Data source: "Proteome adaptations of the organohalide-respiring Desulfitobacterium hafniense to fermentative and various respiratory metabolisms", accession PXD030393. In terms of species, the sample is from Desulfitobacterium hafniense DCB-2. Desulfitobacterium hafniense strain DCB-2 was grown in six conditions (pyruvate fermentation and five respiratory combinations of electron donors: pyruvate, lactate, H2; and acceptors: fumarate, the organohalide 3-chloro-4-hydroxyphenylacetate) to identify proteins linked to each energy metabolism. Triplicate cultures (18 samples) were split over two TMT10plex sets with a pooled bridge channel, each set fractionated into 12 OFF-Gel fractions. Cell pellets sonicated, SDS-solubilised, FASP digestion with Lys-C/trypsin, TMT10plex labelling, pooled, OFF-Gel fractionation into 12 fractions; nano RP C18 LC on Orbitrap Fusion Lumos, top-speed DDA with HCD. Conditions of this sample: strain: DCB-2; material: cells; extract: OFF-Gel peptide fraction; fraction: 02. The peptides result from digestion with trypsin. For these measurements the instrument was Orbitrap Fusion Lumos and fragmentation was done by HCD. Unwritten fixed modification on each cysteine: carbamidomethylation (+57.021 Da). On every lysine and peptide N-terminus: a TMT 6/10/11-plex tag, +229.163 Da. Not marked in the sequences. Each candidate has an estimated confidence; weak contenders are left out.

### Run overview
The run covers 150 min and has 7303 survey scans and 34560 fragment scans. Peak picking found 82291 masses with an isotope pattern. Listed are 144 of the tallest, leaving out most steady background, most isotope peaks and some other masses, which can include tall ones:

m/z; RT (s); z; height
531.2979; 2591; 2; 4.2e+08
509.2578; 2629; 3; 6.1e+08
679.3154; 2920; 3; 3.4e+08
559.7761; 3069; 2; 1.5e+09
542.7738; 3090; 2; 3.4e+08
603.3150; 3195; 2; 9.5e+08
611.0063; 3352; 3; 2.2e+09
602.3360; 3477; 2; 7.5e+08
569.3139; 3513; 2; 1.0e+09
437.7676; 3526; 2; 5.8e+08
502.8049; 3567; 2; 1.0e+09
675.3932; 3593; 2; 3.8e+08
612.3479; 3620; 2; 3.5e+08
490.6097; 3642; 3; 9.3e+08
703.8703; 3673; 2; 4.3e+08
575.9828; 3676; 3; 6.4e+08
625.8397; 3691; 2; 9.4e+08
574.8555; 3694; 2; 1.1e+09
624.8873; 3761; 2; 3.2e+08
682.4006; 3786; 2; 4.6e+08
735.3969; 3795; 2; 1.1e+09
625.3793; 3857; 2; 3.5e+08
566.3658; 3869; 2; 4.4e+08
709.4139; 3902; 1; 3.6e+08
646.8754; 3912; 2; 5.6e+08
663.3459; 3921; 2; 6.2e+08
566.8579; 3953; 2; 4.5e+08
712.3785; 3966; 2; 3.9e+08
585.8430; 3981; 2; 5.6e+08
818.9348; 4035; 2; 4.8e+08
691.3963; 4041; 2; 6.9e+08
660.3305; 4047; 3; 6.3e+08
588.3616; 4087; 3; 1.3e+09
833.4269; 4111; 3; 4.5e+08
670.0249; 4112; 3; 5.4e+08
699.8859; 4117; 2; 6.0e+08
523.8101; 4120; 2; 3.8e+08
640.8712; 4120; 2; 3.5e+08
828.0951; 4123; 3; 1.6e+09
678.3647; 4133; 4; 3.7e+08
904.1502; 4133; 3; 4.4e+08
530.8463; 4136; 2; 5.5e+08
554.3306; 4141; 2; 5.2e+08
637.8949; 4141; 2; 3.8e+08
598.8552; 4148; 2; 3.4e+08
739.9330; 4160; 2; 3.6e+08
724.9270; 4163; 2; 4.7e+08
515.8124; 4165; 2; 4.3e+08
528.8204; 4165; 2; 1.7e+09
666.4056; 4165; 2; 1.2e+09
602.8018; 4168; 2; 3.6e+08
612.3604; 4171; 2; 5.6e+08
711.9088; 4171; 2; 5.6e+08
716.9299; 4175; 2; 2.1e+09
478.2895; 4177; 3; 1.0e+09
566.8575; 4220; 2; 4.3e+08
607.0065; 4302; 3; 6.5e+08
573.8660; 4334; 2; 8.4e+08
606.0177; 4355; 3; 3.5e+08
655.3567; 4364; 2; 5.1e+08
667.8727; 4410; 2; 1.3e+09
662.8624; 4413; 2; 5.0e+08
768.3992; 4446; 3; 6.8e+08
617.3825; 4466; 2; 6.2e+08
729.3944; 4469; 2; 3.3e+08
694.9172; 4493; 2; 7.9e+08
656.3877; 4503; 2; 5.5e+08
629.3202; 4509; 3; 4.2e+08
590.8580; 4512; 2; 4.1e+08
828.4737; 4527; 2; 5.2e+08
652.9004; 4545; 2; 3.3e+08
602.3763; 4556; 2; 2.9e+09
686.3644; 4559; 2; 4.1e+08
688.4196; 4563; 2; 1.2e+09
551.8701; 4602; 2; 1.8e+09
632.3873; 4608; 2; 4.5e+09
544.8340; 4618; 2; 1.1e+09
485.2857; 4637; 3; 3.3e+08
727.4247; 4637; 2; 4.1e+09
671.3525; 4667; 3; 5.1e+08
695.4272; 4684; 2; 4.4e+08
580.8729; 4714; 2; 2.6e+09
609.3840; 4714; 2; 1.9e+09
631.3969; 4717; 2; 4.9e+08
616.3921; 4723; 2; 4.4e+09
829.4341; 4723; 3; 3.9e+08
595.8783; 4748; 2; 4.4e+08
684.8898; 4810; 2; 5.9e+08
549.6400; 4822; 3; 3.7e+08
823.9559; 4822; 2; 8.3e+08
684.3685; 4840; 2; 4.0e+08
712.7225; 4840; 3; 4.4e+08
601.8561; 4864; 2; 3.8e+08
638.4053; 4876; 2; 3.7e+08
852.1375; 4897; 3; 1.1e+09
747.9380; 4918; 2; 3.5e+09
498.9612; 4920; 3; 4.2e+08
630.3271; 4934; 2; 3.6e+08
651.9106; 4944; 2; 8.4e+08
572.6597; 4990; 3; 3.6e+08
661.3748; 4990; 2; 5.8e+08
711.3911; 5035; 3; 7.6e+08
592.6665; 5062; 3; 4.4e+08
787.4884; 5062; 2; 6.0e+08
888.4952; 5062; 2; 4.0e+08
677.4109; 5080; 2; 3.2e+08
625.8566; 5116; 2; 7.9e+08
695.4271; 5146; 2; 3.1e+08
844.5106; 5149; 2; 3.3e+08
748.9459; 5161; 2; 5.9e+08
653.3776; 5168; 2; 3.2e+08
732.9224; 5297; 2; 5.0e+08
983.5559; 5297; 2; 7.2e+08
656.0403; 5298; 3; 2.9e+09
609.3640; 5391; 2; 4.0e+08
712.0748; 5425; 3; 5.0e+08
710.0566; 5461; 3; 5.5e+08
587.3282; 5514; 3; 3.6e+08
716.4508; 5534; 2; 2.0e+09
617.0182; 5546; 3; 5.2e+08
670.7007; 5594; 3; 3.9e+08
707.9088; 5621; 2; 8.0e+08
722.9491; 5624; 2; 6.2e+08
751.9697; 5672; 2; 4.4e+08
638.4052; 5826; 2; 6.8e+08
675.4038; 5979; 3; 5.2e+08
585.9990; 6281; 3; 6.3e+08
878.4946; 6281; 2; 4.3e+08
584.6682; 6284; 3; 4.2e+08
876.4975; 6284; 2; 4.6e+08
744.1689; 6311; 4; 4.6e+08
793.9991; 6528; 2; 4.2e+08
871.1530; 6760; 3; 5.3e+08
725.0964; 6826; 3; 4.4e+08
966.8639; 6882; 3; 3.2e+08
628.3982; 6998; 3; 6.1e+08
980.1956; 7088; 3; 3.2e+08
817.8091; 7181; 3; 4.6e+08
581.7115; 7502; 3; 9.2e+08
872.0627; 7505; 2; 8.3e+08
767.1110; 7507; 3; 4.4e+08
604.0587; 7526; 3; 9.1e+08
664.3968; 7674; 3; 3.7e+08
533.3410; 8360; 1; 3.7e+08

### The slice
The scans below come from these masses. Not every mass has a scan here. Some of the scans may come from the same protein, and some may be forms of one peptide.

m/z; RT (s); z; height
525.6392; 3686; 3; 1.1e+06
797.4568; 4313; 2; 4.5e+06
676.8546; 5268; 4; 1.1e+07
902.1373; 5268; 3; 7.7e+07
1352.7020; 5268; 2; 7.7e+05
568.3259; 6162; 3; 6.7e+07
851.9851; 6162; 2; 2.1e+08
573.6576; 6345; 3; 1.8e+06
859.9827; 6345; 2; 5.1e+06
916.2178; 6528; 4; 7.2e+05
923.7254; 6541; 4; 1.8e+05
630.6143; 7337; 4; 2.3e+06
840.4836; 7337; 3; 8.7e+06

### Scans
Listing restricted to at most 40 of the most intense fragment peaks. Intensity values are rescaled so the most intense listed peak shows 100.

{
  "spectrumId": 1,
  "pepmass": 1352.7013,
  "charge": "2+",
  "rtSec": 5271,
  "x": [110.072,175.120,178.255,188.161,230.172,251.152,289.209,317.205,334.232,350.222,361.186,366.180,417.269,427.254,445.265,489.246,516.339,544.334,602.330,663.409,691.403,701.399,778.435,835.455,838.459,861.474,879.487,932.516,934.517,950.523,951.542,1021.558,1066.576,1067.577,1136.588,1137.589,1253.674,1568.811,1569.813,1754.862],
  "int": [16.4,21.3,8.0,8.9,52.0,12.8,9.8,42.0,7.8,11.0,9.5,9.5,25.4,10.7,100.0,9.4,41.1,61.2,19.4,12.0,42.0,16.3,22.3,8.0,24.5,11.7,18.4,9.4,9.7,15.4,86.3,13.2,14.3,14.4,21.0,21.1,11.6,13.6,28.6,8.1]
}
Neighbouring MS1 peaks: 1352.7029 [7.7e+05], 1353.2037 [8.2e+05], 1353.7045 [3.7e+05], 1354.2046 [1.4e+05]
Peak identities: 175.120 [y1 +R] | 361.186 [y3 +GE] | 489.246 [y4 +Q] | 602.330 [y5 +L] | 701.399 [y6 +V] | 838.459 [y7 +H] | 951.542 [y8 +I] | 1066.576 [y9 +D] | 1568.811 [y14] | 317.205 [b1 +S] | 445.265 [b2 +Q] | 544.334 [b3 +V] | 691.403 [b4 +F] | 778.435 [b5 +S] | 879.487 [b6 +T] | 950.523 [b7 +A] | 1021.558 [b8 +A] | 1136.588 [b9 +D] | 934.517 [y8-NH3] | 427.254 [b2-H2O] | 861.474 [b6-H2O] | 932.516 [b7-H2O] | 289.209 [a1] | 417.269 [a2] | 516.339 [a3] | 663.409 [a4] | 251.152 [int IH] | 350.222 [int IHV] | 366.180 [int DIH] | 110.072 [imm(H)] | 230.172 [intact tag] | 1067.577 [y9 isotope] | 1137.589 [b9 isotope]
Peptide call: SQVFSTAADSQTSVDIHVLQGER (confident)
From: Chaperone protein DnaK (dnaK, B8FUN4)

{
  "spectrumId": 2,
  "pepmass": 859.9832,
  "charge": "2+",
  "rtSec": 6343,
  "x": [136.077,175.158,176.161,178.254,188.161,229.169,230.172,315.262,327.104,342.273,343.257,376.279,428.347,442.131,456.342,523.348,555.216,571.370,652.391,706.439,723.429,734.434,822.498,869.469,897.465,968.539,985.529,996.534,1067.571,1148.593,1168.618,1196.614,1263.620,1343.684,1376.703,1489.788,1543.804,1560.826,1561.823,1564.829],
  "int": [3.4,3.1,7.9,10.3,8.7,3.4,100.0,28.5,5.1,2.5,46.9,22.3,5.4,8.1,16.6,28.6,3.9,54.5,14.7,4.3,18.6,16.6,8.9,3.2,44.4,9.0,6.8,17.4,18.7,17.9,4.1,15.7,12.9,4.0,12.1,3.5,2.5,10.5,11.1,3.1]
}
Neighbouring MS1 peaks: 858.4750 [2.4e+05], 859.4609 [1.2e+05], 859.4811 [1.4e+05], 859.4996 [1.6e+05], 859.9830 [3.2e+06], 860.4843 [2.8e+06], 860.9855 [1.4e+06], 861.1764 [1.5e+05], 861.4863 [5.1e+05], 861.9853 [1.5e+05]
Peak identities: 376.279 [y1 +K] | 523.348 [y2 +F] | 652.391 [y3 +E] | 723.429 [y4 +A] | 822.498 [y5 +V] | 985.529 [y6 +M(diox)] | 1148.593 [y7 +Y] | 1263.620 [y8 +D] | 1376.703 [y9 +I] | 343.257 [b1 +L] | 456.342 [b2 +I] | 571.370 [b3 +D] | 734.434 [b4 +Y] | 897.465 [b5 +M(diox)] | 996.534 [b6 +V] | 1067.571 [b7 +A] | 1196.614 [b8 +E] | 1343.684 [b9 +F] | 315.262 [a1] | 428.347 [a2] | 706.439 [a4] | 869.469 [a5] | 968.539 [a6] | 1168.618 [a8] | 327.104 [int YM(diox)] | 442.131 [int DYM(diox)] | 555.216 [int IDYM(diox)] | 136.077 [imm(Y)] | 230.172 [intact tag]
Peptide call: LIDYM(diox)VAEFK (probable)
From: Chaperone protein DnaK (dnaK, B8FUN4)

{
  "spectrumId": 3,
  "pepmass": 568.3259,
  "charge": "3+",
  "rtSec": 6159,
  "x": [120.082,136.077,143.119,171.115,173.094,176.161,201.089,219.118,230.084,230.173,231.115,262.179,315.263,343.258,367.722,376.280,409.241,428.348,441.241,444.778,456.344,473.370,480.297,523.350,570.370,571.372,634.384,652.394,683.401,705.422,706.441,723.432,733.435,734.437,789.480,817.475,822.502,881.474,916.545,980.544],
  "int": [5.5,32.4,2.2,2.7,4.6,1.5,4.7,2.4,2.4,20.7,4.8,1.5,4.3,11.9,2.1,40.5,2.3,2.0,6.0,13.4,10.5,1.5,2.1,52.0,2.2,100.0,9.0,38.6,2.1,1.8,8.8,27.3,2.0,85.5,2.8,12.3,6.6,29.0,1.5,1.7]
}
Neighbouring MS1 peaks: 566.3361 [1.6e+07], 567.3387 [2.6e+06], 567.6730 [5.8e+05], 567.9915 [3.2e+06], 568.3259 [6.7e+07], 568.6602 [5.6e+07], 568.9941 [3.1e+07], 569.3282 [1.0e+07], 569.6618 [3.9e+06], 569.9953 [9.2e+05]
Relative to scan 2, this peptide measures about 16.00 Da lighter. Shared peaks include scan 2's b2, b3, b4, y1, y2, y3, y4 and y5. Moved by the same mass: that scan's b5 to 881.474, b6 to 980.544.
Peak identities: 376.280 [y1 +K] | 523.350 [y2 +F] | 262.179 [y2++] | 652.394 [y3 +E] | 723.432 [y4 +A] | 822.502 [y5 +V] | 343.258 [b1 +L] | 456.344 [b2 +I] | 571.372 [b3 +D] | 734.437 [b4 +Y] | 881.474 [b5 +M(ox)] | 980.544 [b6 +V] | 634.384 [y3-H2O] | 705.422 [y4-H2O] | 817.475 [b5-CH4SO] | 916.545 [b6-CH4SO] | 315.263 [a1] | 428.348 [a2] | 706.441 [a4] | 143.119 [int VA-CO] | 171.115 [int VA] | 173.094 [int AE-CO] | 201.089 [int AE] | 120.082 [imm(F)] | 136.077 [imm(Y)] | 230.173 [intact tag]
Peptide call: LIDYM(ox)VAEFK (confident)
From: Chaperone protein DnaK (dnaK, B8FUN4)

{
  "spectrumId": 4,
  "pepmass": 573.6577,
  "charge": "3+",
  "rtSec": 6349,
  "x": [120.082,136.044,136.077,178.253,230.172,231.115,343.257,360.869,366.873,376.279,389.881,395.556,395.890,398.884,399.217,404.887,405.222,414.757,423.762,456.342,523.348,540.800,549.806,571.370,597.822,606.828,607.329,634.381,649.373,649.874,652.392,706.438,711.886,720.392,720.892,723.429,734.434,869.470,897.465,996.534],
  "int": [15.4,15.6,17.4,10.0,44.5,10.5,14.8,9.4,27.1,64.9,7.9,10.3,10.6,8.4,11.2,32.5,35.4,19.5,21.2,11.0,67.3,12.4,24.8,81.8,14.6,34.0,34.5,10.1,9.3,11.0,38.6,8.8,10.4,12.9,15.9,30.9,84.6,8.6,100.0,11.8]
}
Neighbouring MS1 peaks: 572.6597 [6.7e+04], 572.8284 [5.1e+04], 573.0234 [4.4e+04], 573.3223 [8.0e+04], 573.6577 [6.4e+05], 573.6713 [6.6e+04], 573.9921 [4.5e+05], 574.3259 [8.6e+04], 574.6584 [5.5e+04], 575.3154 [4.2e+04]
The same neutral mass as scan 2, at another charge and at about the same time. The peaks in common include that scan's b3, b4, b5, b6, y1, y2, y3 and y4.
Peak identities: 376.279 [y1 +K] | 523.348 [y2 +F] | 652.392 [y3 +E] | 723.429 [y4 +A] | 343.257 [b1 +L] | 456.342 [b2 +I] | 571.370 [b3 +D] | 734.434 [b4 +Y] | 897.465 [b5 +M(diox)] | 996.534 [b6 +V] | 634.381 [y3-H2O] | 706.438 [a4] | 869.470 [a5] | 120.082 [imm(F)] | 136.077 [imm(Y)] | 230.172 [intact tag]
Peptide call: LIDYM(diox)VAEFK (probable)
From: Chaperone protein DnaK (dnaK, B8FUN4)

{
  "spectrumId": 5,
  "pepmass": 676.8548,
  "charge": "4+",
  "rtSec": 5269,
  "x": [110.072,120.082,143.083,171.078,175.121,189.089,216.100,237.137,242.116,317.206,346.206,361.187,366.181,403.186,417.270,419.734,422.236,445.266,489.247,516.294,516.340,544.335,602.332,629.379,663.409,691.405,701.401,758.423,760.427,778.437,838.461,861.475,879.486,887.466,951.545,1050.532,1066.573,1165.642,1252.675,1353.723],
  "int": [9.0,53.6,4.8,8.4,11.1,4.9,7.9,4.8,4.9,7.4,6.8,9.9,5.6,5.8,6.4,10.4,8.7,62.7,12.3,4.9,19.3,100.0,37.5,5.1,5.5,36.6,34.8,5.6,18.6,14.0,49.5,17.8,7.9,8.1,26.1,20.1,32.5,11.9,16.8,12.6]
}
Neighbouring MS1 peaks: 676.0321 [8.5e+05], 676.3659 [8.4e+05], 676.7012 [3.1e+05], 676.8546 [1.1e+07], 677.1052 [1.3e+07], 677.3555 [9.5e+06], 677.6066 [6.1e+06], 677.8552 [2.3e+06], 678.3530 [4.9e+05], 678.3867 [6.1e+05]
Same neutral mass as scan 1, at another charge and at about the same time. The peaks in common include that scan's y1, y3, y4, y5, y6, y7, y8 and y9.
Peak identities: 175.121 [y1 +R] | 361.187 [y3 +GE] | 489.247 [y4 +Q] | 602.332 [y5 +L] | 701.401 [y6 +V] | 838.461 [y7 +H] | 419.734 [y7++] | 951.545 [y8 +I] | 1066.573 [y9 +D] | 1165.642 [y10 +V] | 1252.675 [y11 +S] | 1353.723 [y12 +T] | 317.206 [b1 +S] | 445.266 [b2 +Q] | 544.335 [b3 +V] | 691.405 [b4 +F] | 778.437 [b5 +S] | 879.486 [b6 +T] | 760.427 [b5-H2O] | 861.475 [b6-H2O] | 417.270 [a2] | 516.340 [a3] | 663.409 [a4] | 143.083 [int AA] | 171.078 [int ST-H2O] | 189.089 [int ST] | 216.100 [int SQ] | 237.137 [int HV] | 366.181 [int DIH] | 403.186 [int TSVD] | 110.072 [imm(H)] | 120.082 [imm(F)]
Peptide call: SQVFSTAADSQTSVDIHVLQGER (confident)
From: Chaperone protein DnaK (dnaK, B8FUN4)

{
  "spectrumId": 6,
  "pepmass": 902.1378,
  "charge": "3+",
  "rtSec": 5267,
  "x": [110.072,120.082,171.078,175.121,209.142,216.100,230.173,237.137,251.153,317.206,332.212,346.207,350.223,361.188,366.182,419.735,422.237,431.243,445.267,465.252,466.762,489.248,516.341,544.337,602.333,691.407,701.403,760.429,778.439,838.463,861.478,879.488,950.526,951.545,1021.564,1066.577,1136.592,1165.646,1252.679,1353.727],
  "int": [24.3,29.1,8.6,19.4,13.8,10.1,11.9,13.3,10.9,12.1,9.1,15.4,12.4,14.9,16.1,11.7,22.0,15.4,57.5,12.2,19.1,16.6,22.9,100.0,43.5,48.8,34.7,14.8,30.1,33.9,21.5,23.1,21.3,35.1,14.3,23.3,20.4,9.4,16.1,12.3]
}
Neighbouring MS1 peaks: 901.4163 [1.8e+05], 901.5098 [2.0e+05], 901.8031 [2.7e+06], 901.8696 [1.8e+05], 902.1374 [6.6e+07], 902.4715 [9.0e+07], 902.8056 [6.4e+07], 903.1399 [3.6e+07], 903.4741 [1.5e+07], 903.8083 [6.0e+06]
Same neutral mass as scan 5, at another charge and at about the same time. Recurring here: scan 5's y6, y7, y7++, y8, y9, y10, y11 and y12.
Peak identities: 175.121 [y1 +R] | 361.188 [y3 +GE] | 489.248 [y4 +Q] | 602.333 [y5 +L] | 701.403 [y6 +V] | 838.463 [y7 +H] | 419.735 [y7++] | 951.545 [y8 +I] | 1066.577 [y9 +D] | 1165.646 [y10 +V] | 1252.679 [y11 +S] | 1353.727 [y12 +T] | 317.206 [b1 +S] | 445.267 [b2 +Q] | 544.337 [b3 +V] | 691.407 [b4 +F] | 778.439 [b5 +S] | 879.488 [b6 +T] | 950.526 [b7 +A] | 1021.564 [b8 +A] | 1136.592 [b9 +D] | 760.429 [b5-H2O] | 861.478 [b6-H2O] | 516.341 [a3] | 209.142 [int HV-CO] | 216.100 [int SQ] | 237.137 [int HV] | 251.153 [int IH] | 350.223 [int IHV] | 366.182 [int DIH] | 465.252 [int VDIH] | 110.072 [imm(H)] | 120.082 [imm(F)] | 230.173 [intact tag]
Peptide call: SQVFSTAADSQTSVDIHVLQGER (confident)
From: Chaperone protein DnaK (dnaK, B8FUN4)

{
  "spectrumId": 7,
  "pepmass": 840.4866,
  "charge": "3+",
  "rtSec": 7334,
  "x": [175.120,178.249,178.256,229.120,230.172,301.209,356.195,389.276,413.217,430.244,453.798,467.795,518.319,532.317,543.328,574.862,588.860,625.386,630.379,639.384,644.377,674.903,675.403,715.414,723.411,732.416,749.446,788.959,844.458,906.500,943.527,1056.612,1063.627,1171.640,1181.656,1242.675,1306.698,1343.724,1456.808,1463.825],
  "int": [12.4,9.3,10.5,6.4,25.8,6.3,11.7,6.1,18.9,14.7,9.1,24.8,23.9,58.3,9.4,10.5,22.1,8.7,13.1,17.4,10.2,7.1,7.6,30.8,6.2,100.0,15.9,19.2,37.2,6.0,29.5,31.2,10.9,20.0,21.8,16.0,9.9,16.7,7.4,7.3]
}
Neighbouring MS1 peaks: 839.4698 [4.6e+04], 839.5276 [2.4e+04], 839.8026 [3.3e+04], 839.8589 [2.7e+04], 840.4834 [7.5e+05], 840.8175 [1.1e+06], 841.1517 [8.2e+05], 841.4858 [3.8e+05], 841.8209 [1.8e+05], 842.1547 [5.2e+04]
Peak identities: 175.120 [y1 +R] | 430.244 [y4 +GPT] | 543.328 [y5 +L] | 644.377 [y6 +T] | 715.414 [y7 +A] | 844.458 [y8 +E] | 943.527 [y9 +V] | 1056.612 [y10 +L] | 1171.640 [y11 +D] | 1242.675 [y12 +A] | 1343.724 [y13 +T] | 1456.808 [y14 +L] | 301.209 [b1 +A] | 467.795 [b4++ +KFE] | 1063.627 [b5 +E] | 532.317 [b5++] | 588.860 [b6++ +L] | 639.384 [b7++ +T] | 674.903 [b8++ +A] | 1463.825 [b9 +D] | 732.416 [b9++] | 788.959 [b10++ +L] | 356.195 [y3-NH3] | 413.217 [y4-NH3] | 630.379 [b7-H2O++] | 723.411 [b9-H2O++] | 229.120 [int DL] | 230.172 [intact tag] | 675.403 [b8++ isotope]
Peptide call: AKFEELTADLVEATLGPTR (confident)
From: Chaperone protein DnaK (dnaK, B8FUN4)

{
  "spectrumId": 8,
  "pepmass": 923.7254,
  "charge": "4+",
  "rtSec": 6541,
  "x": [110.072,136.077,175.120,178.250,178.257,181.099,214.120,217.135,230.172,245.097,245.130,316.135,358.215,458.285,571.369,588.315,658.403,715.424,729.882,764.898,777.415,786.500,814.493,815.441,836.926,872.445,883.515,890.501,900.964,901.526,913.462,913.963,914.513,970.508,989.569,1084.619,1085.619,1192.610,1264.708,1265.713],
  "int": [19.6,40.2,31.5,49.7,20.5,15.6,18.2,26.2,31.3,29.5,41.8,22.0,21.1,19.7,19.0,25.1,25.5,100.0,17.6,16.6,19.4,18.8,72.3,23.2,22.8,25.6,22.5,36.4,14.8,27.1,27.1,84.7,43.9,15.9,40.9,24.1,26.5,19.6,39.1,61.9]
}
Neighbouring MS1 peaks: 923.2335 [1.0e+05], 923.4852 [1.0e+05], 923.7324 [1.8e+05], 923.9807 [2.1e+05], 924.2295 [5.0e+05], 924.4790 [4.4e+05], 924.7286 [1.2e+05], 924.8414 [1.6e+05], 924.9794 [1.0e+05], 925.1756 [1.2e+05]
Peak identities: 175.120 [y1 +R] | 458.285 [b2 +VE] | 571.369 [b3 +L] | 658.403 [b4 +S] | 715.424 [b5 +G] | 814.493 [b6 +V] | 901.526 [b7 +S] | 883.515 [b7-H2O] | 1085.619 [b9-H2O] | 786.500 [a6] | 358.215 [int LPF] | 110.072 [imm(H)] | 230.172 [intact tag]
Peptide call: VELSGVSTTNVNLPFITM(ox)TGEGPAHLDM(diox)NITR (unlikely)
From: Chaperone protein DnaK (dnaK, B8FUN4), if the peptide is right

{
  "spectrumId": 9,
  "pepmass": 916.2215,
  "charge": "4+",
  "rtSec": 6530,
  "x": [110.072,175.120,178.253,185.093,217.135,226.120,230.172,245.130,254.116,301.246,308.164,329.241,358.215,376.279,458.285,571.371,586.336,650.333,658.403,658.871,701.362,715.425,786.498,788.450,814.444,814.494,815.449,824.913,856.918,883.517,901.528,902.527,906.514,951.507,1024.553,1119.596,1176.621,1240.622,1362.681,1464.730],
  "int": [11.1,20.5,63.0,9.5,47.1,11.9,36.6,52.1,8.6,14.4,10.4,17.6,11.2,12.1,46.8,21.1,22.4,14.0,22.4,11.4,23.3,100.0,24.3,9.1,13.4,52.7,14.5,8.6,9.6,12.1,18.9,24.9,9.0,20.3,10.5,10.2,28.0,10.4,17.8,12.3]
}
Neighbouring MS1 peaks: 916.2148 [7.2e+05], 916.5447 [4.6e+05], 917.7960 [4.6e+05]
Peak identities: 175.120 [y1 +R] | 650.333 [y5] | 1240.622 [y11] | 329.241 [b1 +V] | 458.285 [b2 +E] | 571.371 [b3 +L] | 658.403 [b4 +S] | 715.425 [b5 +G] | 814.494 [b6 +V] | 901.528 [b7 +S] | 586.336 [y5-CH4SO] | 701.362 [y6-CH4SO] | 814.444 [y7-CH4SO] | 951.507 [y8-CH4SO] | 1119.596 [y10-CH4SO] | 1176.621 [y11-CH4SO] | 1362.681 [y13-CH4SO] | 1464.730 [y27-H2O++] | 883.517 [b7-H2O] | 301.246 [a1] | 786.498 [a6] | 217.135 [int PF-CO] | 226.120 [int GPA] | 245.130 [int PF] | 358.215 [int LPF] | 110.072 [imm(H)] | 230.172 [intact tag] | 815.449 [y7-CH4SO isotope] | 902.527 [b7 isotope]
Peptide call: VELSGVSTTNVN(deam)LPFITMTGEGPAHLDM(ox)NITR with an M+1 precursor (likely); alternatively VELSGVSTTN(deam)VNLPFITMTGEGPAHLDM(ox)NITR with an M+1 precursor (unlikely); alternatively VELSGVSTTNVNLPFITMTGEGPAHLDM(ox)NITR with an M+2 precursor (unlikely)
A deamidated peptide is hard to tell from a heavier isotope of the unmodified one.
From: Chaperone protein DnaK (dnaK, B8FUN4)

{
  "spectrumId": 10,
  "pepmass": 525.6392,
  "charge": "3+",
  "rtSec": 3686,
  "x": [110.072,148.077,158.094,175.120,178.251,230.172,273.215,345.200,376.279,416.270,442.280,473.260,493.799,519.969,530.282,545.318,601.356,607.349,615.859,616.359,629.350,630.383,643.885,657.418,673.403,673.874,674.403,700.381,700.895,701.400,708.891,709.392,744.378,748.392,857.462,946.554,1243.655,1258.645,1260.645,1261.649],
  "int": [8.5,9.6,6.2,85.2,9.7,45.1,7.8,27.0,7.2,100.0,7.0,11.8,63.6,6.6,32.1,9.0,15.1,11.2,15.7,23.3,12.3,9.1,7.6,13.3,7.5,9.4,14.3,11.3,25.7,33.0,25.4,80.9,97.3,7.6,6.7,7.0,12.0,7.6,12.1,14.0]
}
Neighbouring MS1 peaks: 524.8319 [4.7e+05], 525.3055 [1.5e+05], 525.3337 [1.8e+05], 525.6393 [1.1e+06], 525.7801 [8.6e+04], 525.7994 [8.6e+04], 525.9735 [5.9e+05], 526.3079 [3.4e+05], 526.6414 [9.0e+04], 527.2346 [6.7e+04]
Peak identities: 175.120 [y1 +R] | 416.270 [y5++] | 946.554 [y6 +D] | 615.859 [y9++ +QGV] | 345.200 [b1 +D] | 473.260 [b2 +Q] | 530.282 [b3 +G] | 629.350 [b4 +V] | 744.378 [b5 +D] | 857.462 [b6 +L] | 700.895 [b9++ +AKD] | 158.094 [y1-NH3] | 630.383 [y3-NH3] | 607.349 [y9-NH3++] | 601.356 [a4] | 657.418 [int DLAK] | 230.172 [intact tag] | 616.359 [y9++ isotope] | 701.400 [b9++ isotope]
Peptide call: DQGVDLAKDR (confident)
From: Chaperone protein DnaK (dnaK, B8FUN4)

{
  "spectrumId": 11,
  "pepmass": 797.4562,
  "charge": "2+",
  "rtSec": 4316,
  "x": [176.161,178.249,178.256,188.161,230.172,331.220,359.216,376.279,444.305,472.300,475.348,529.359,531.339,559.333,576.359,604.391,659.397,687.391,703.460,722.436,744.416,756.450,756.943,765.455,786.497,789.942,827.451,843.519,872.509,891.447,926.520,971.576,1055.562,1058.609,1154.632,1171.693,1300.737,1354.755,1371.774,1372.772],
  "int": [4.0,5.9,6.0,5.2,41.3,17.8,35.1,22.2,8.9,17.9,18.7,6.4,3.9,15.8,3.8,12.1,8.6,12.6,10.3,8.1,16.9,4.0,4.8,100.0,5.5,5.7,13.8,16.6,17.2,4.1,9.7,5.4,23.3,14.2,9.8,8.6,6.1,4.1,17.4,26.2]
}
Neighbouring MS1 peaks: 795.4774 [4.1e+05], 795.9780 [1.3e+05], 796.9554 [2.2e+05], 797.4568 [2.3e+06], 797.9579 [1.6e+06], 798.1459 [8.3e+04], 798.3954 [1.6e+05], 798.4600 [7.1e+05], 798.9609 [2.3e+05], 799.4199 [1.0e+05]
Peak identities: 376.279 [y1 +K] | 475.348 [y2 +V] | 604.391 [y3 +E] | 703.460 [y4 +V] | 359.216 [b1 +E] | 472.300 [b2 +L] | 559.333 [b3 +S] | 687.391 [b4 +Q] | 744.416 [b5 +G] | 891.447 [b6 +M(ox)] | 786.497 [y5-CH4SO] | 843.519 [y6-CH4SO] | 971.576 [y7-CH4SO] | 1058.609 [y8-CH4SO] | 1171.693 [y9-CH4SO] | 827.451 [b6-CH4SO] | 926.520 [b7-CH4SO] | 1055.562 [b8-CH4SO] | 1154.632 [b9-CH4SO] | 331.220 [a1] | 444.305 [a2] | 531.339 [a3] | 659.397 [a4] | 765.455 [parent-CH4SO++] | 230.172 [intact tag]
Peptide call: ELSQGM(ox)VEVK (confident)
From: Chaperone protein DnaK (dnaK, B8FUN4)

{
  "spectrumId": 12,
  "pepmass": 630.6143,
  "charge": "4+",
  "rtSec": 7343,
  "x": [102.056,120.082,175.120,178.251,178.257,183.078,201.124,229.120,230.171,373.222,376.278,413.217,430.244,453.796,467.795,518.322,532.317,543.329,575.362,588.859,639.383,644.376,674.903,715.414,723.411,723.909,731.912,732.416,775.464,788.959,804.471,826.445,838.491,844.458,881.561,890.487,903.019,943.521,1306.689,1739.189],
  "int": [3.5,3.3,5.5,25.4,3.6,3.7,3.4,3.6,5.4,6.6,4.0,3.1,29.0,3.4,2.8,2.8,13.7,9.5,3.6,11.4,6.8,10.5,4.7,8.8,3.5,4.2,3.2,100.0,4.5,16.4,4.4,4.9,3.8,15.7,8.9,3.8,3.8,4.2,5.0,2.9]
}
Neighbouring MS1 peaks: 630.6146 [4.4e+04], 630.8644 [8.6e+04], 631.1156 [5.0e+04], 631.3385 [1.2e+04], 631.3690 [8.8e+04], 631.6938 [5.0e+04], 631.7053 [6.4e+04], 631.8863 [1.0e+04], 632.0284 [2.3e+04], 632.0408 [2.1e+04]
Same neutral mass as scan 7, in a different charge state and at about the same time. The peaks in common include scan 7's b10++, y1, y4, y5, y6, y7, y8 and y9.
Peak identities: 175.120 [y1 +R] | 373.222 [y3 +PT] | 430.244 [y4 +G] | 543.329 [y5 +L] | 644.376 [y6 +T] | 715.414 [y7 +A] | 844.458 [y8 +E] | 943.521 [y9 +V] | 467.795 [b4++] | 532.317 [b5++ +E] | 588.859 [b6++ +L] | 639.383 [b7++ +T] | 674.903 [b8++ +A] | 732.416 [b9++ +D] | 788.959 [b10++ +L] | 838.491 [b11++ +V] | 903.019 [b12++ +E] | 413.217 [y4-NH3] | 826.445 [y8-H2O] | 723.411 [b9-H2O++] | 723.909 [b9-NH3++] | 201.124 [int DL-CO] | 229.120 [int DL] | 102.056 [imm(E)] | 120.082 [imm(F)] | 230.171 [intact tag]
Peptide call: AKFEELTADLVEATLGPTR (confident)
From: Chaperone protein DnaK (dnaK, B8FUN4)

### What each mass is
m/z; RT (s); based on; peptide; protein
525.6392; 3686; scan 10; DQGVDLAKDR; dnaK
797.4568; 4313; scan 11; ELSQGM(ox)VEVK; dnaK
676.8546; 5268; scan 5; SQVFSTAADSQTSVDIHVLQGER; dnaK
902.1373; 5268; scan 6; SQVFSTAADSQTSVDIHVLQGER; dnaK
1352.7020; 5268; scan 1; SQVFSTAADSQTSVDIHVLQGER; dnaK
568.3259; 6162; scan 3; LIDYM(ox)VAEFK; dnaK
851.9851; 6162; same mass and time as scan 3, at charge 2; LIDYM(ox)VAEFK; dnaK
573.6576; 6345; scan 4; LIDYM(diox)VAEFK; dnaK
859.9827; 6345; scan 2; LIDYM(diox)VAEFK; dnaK
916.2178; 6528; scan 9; VELSGVSTTNVN(deam)LPFITMTGEGPAHLDM(ox)NITR with an M+1 precursor (uncertain); dnaK
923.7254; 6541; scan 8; VELSGVSTTNVNLPFITM(ox)TGEGPAHLDM(diox)NITR (only a guess); dnaK, if the peptide is right
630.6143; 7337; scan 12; AKFEELTADLVEATLGPTR; dnaK
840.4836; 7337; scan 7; AKFEELTADLVEATLGPTR; dnaK

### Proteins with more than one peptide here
- Scans 1, 2, 3, 4, 5, 6, 7, 9, 10, 11 and 12: 6 peptides of Chaperone protein DnaK (dnaK, B8FUN4). These scans cover residues 181-190, 207-216, 218-227, 242-292 and 394-416 of its 614 residues. Scan 8 may belong here too.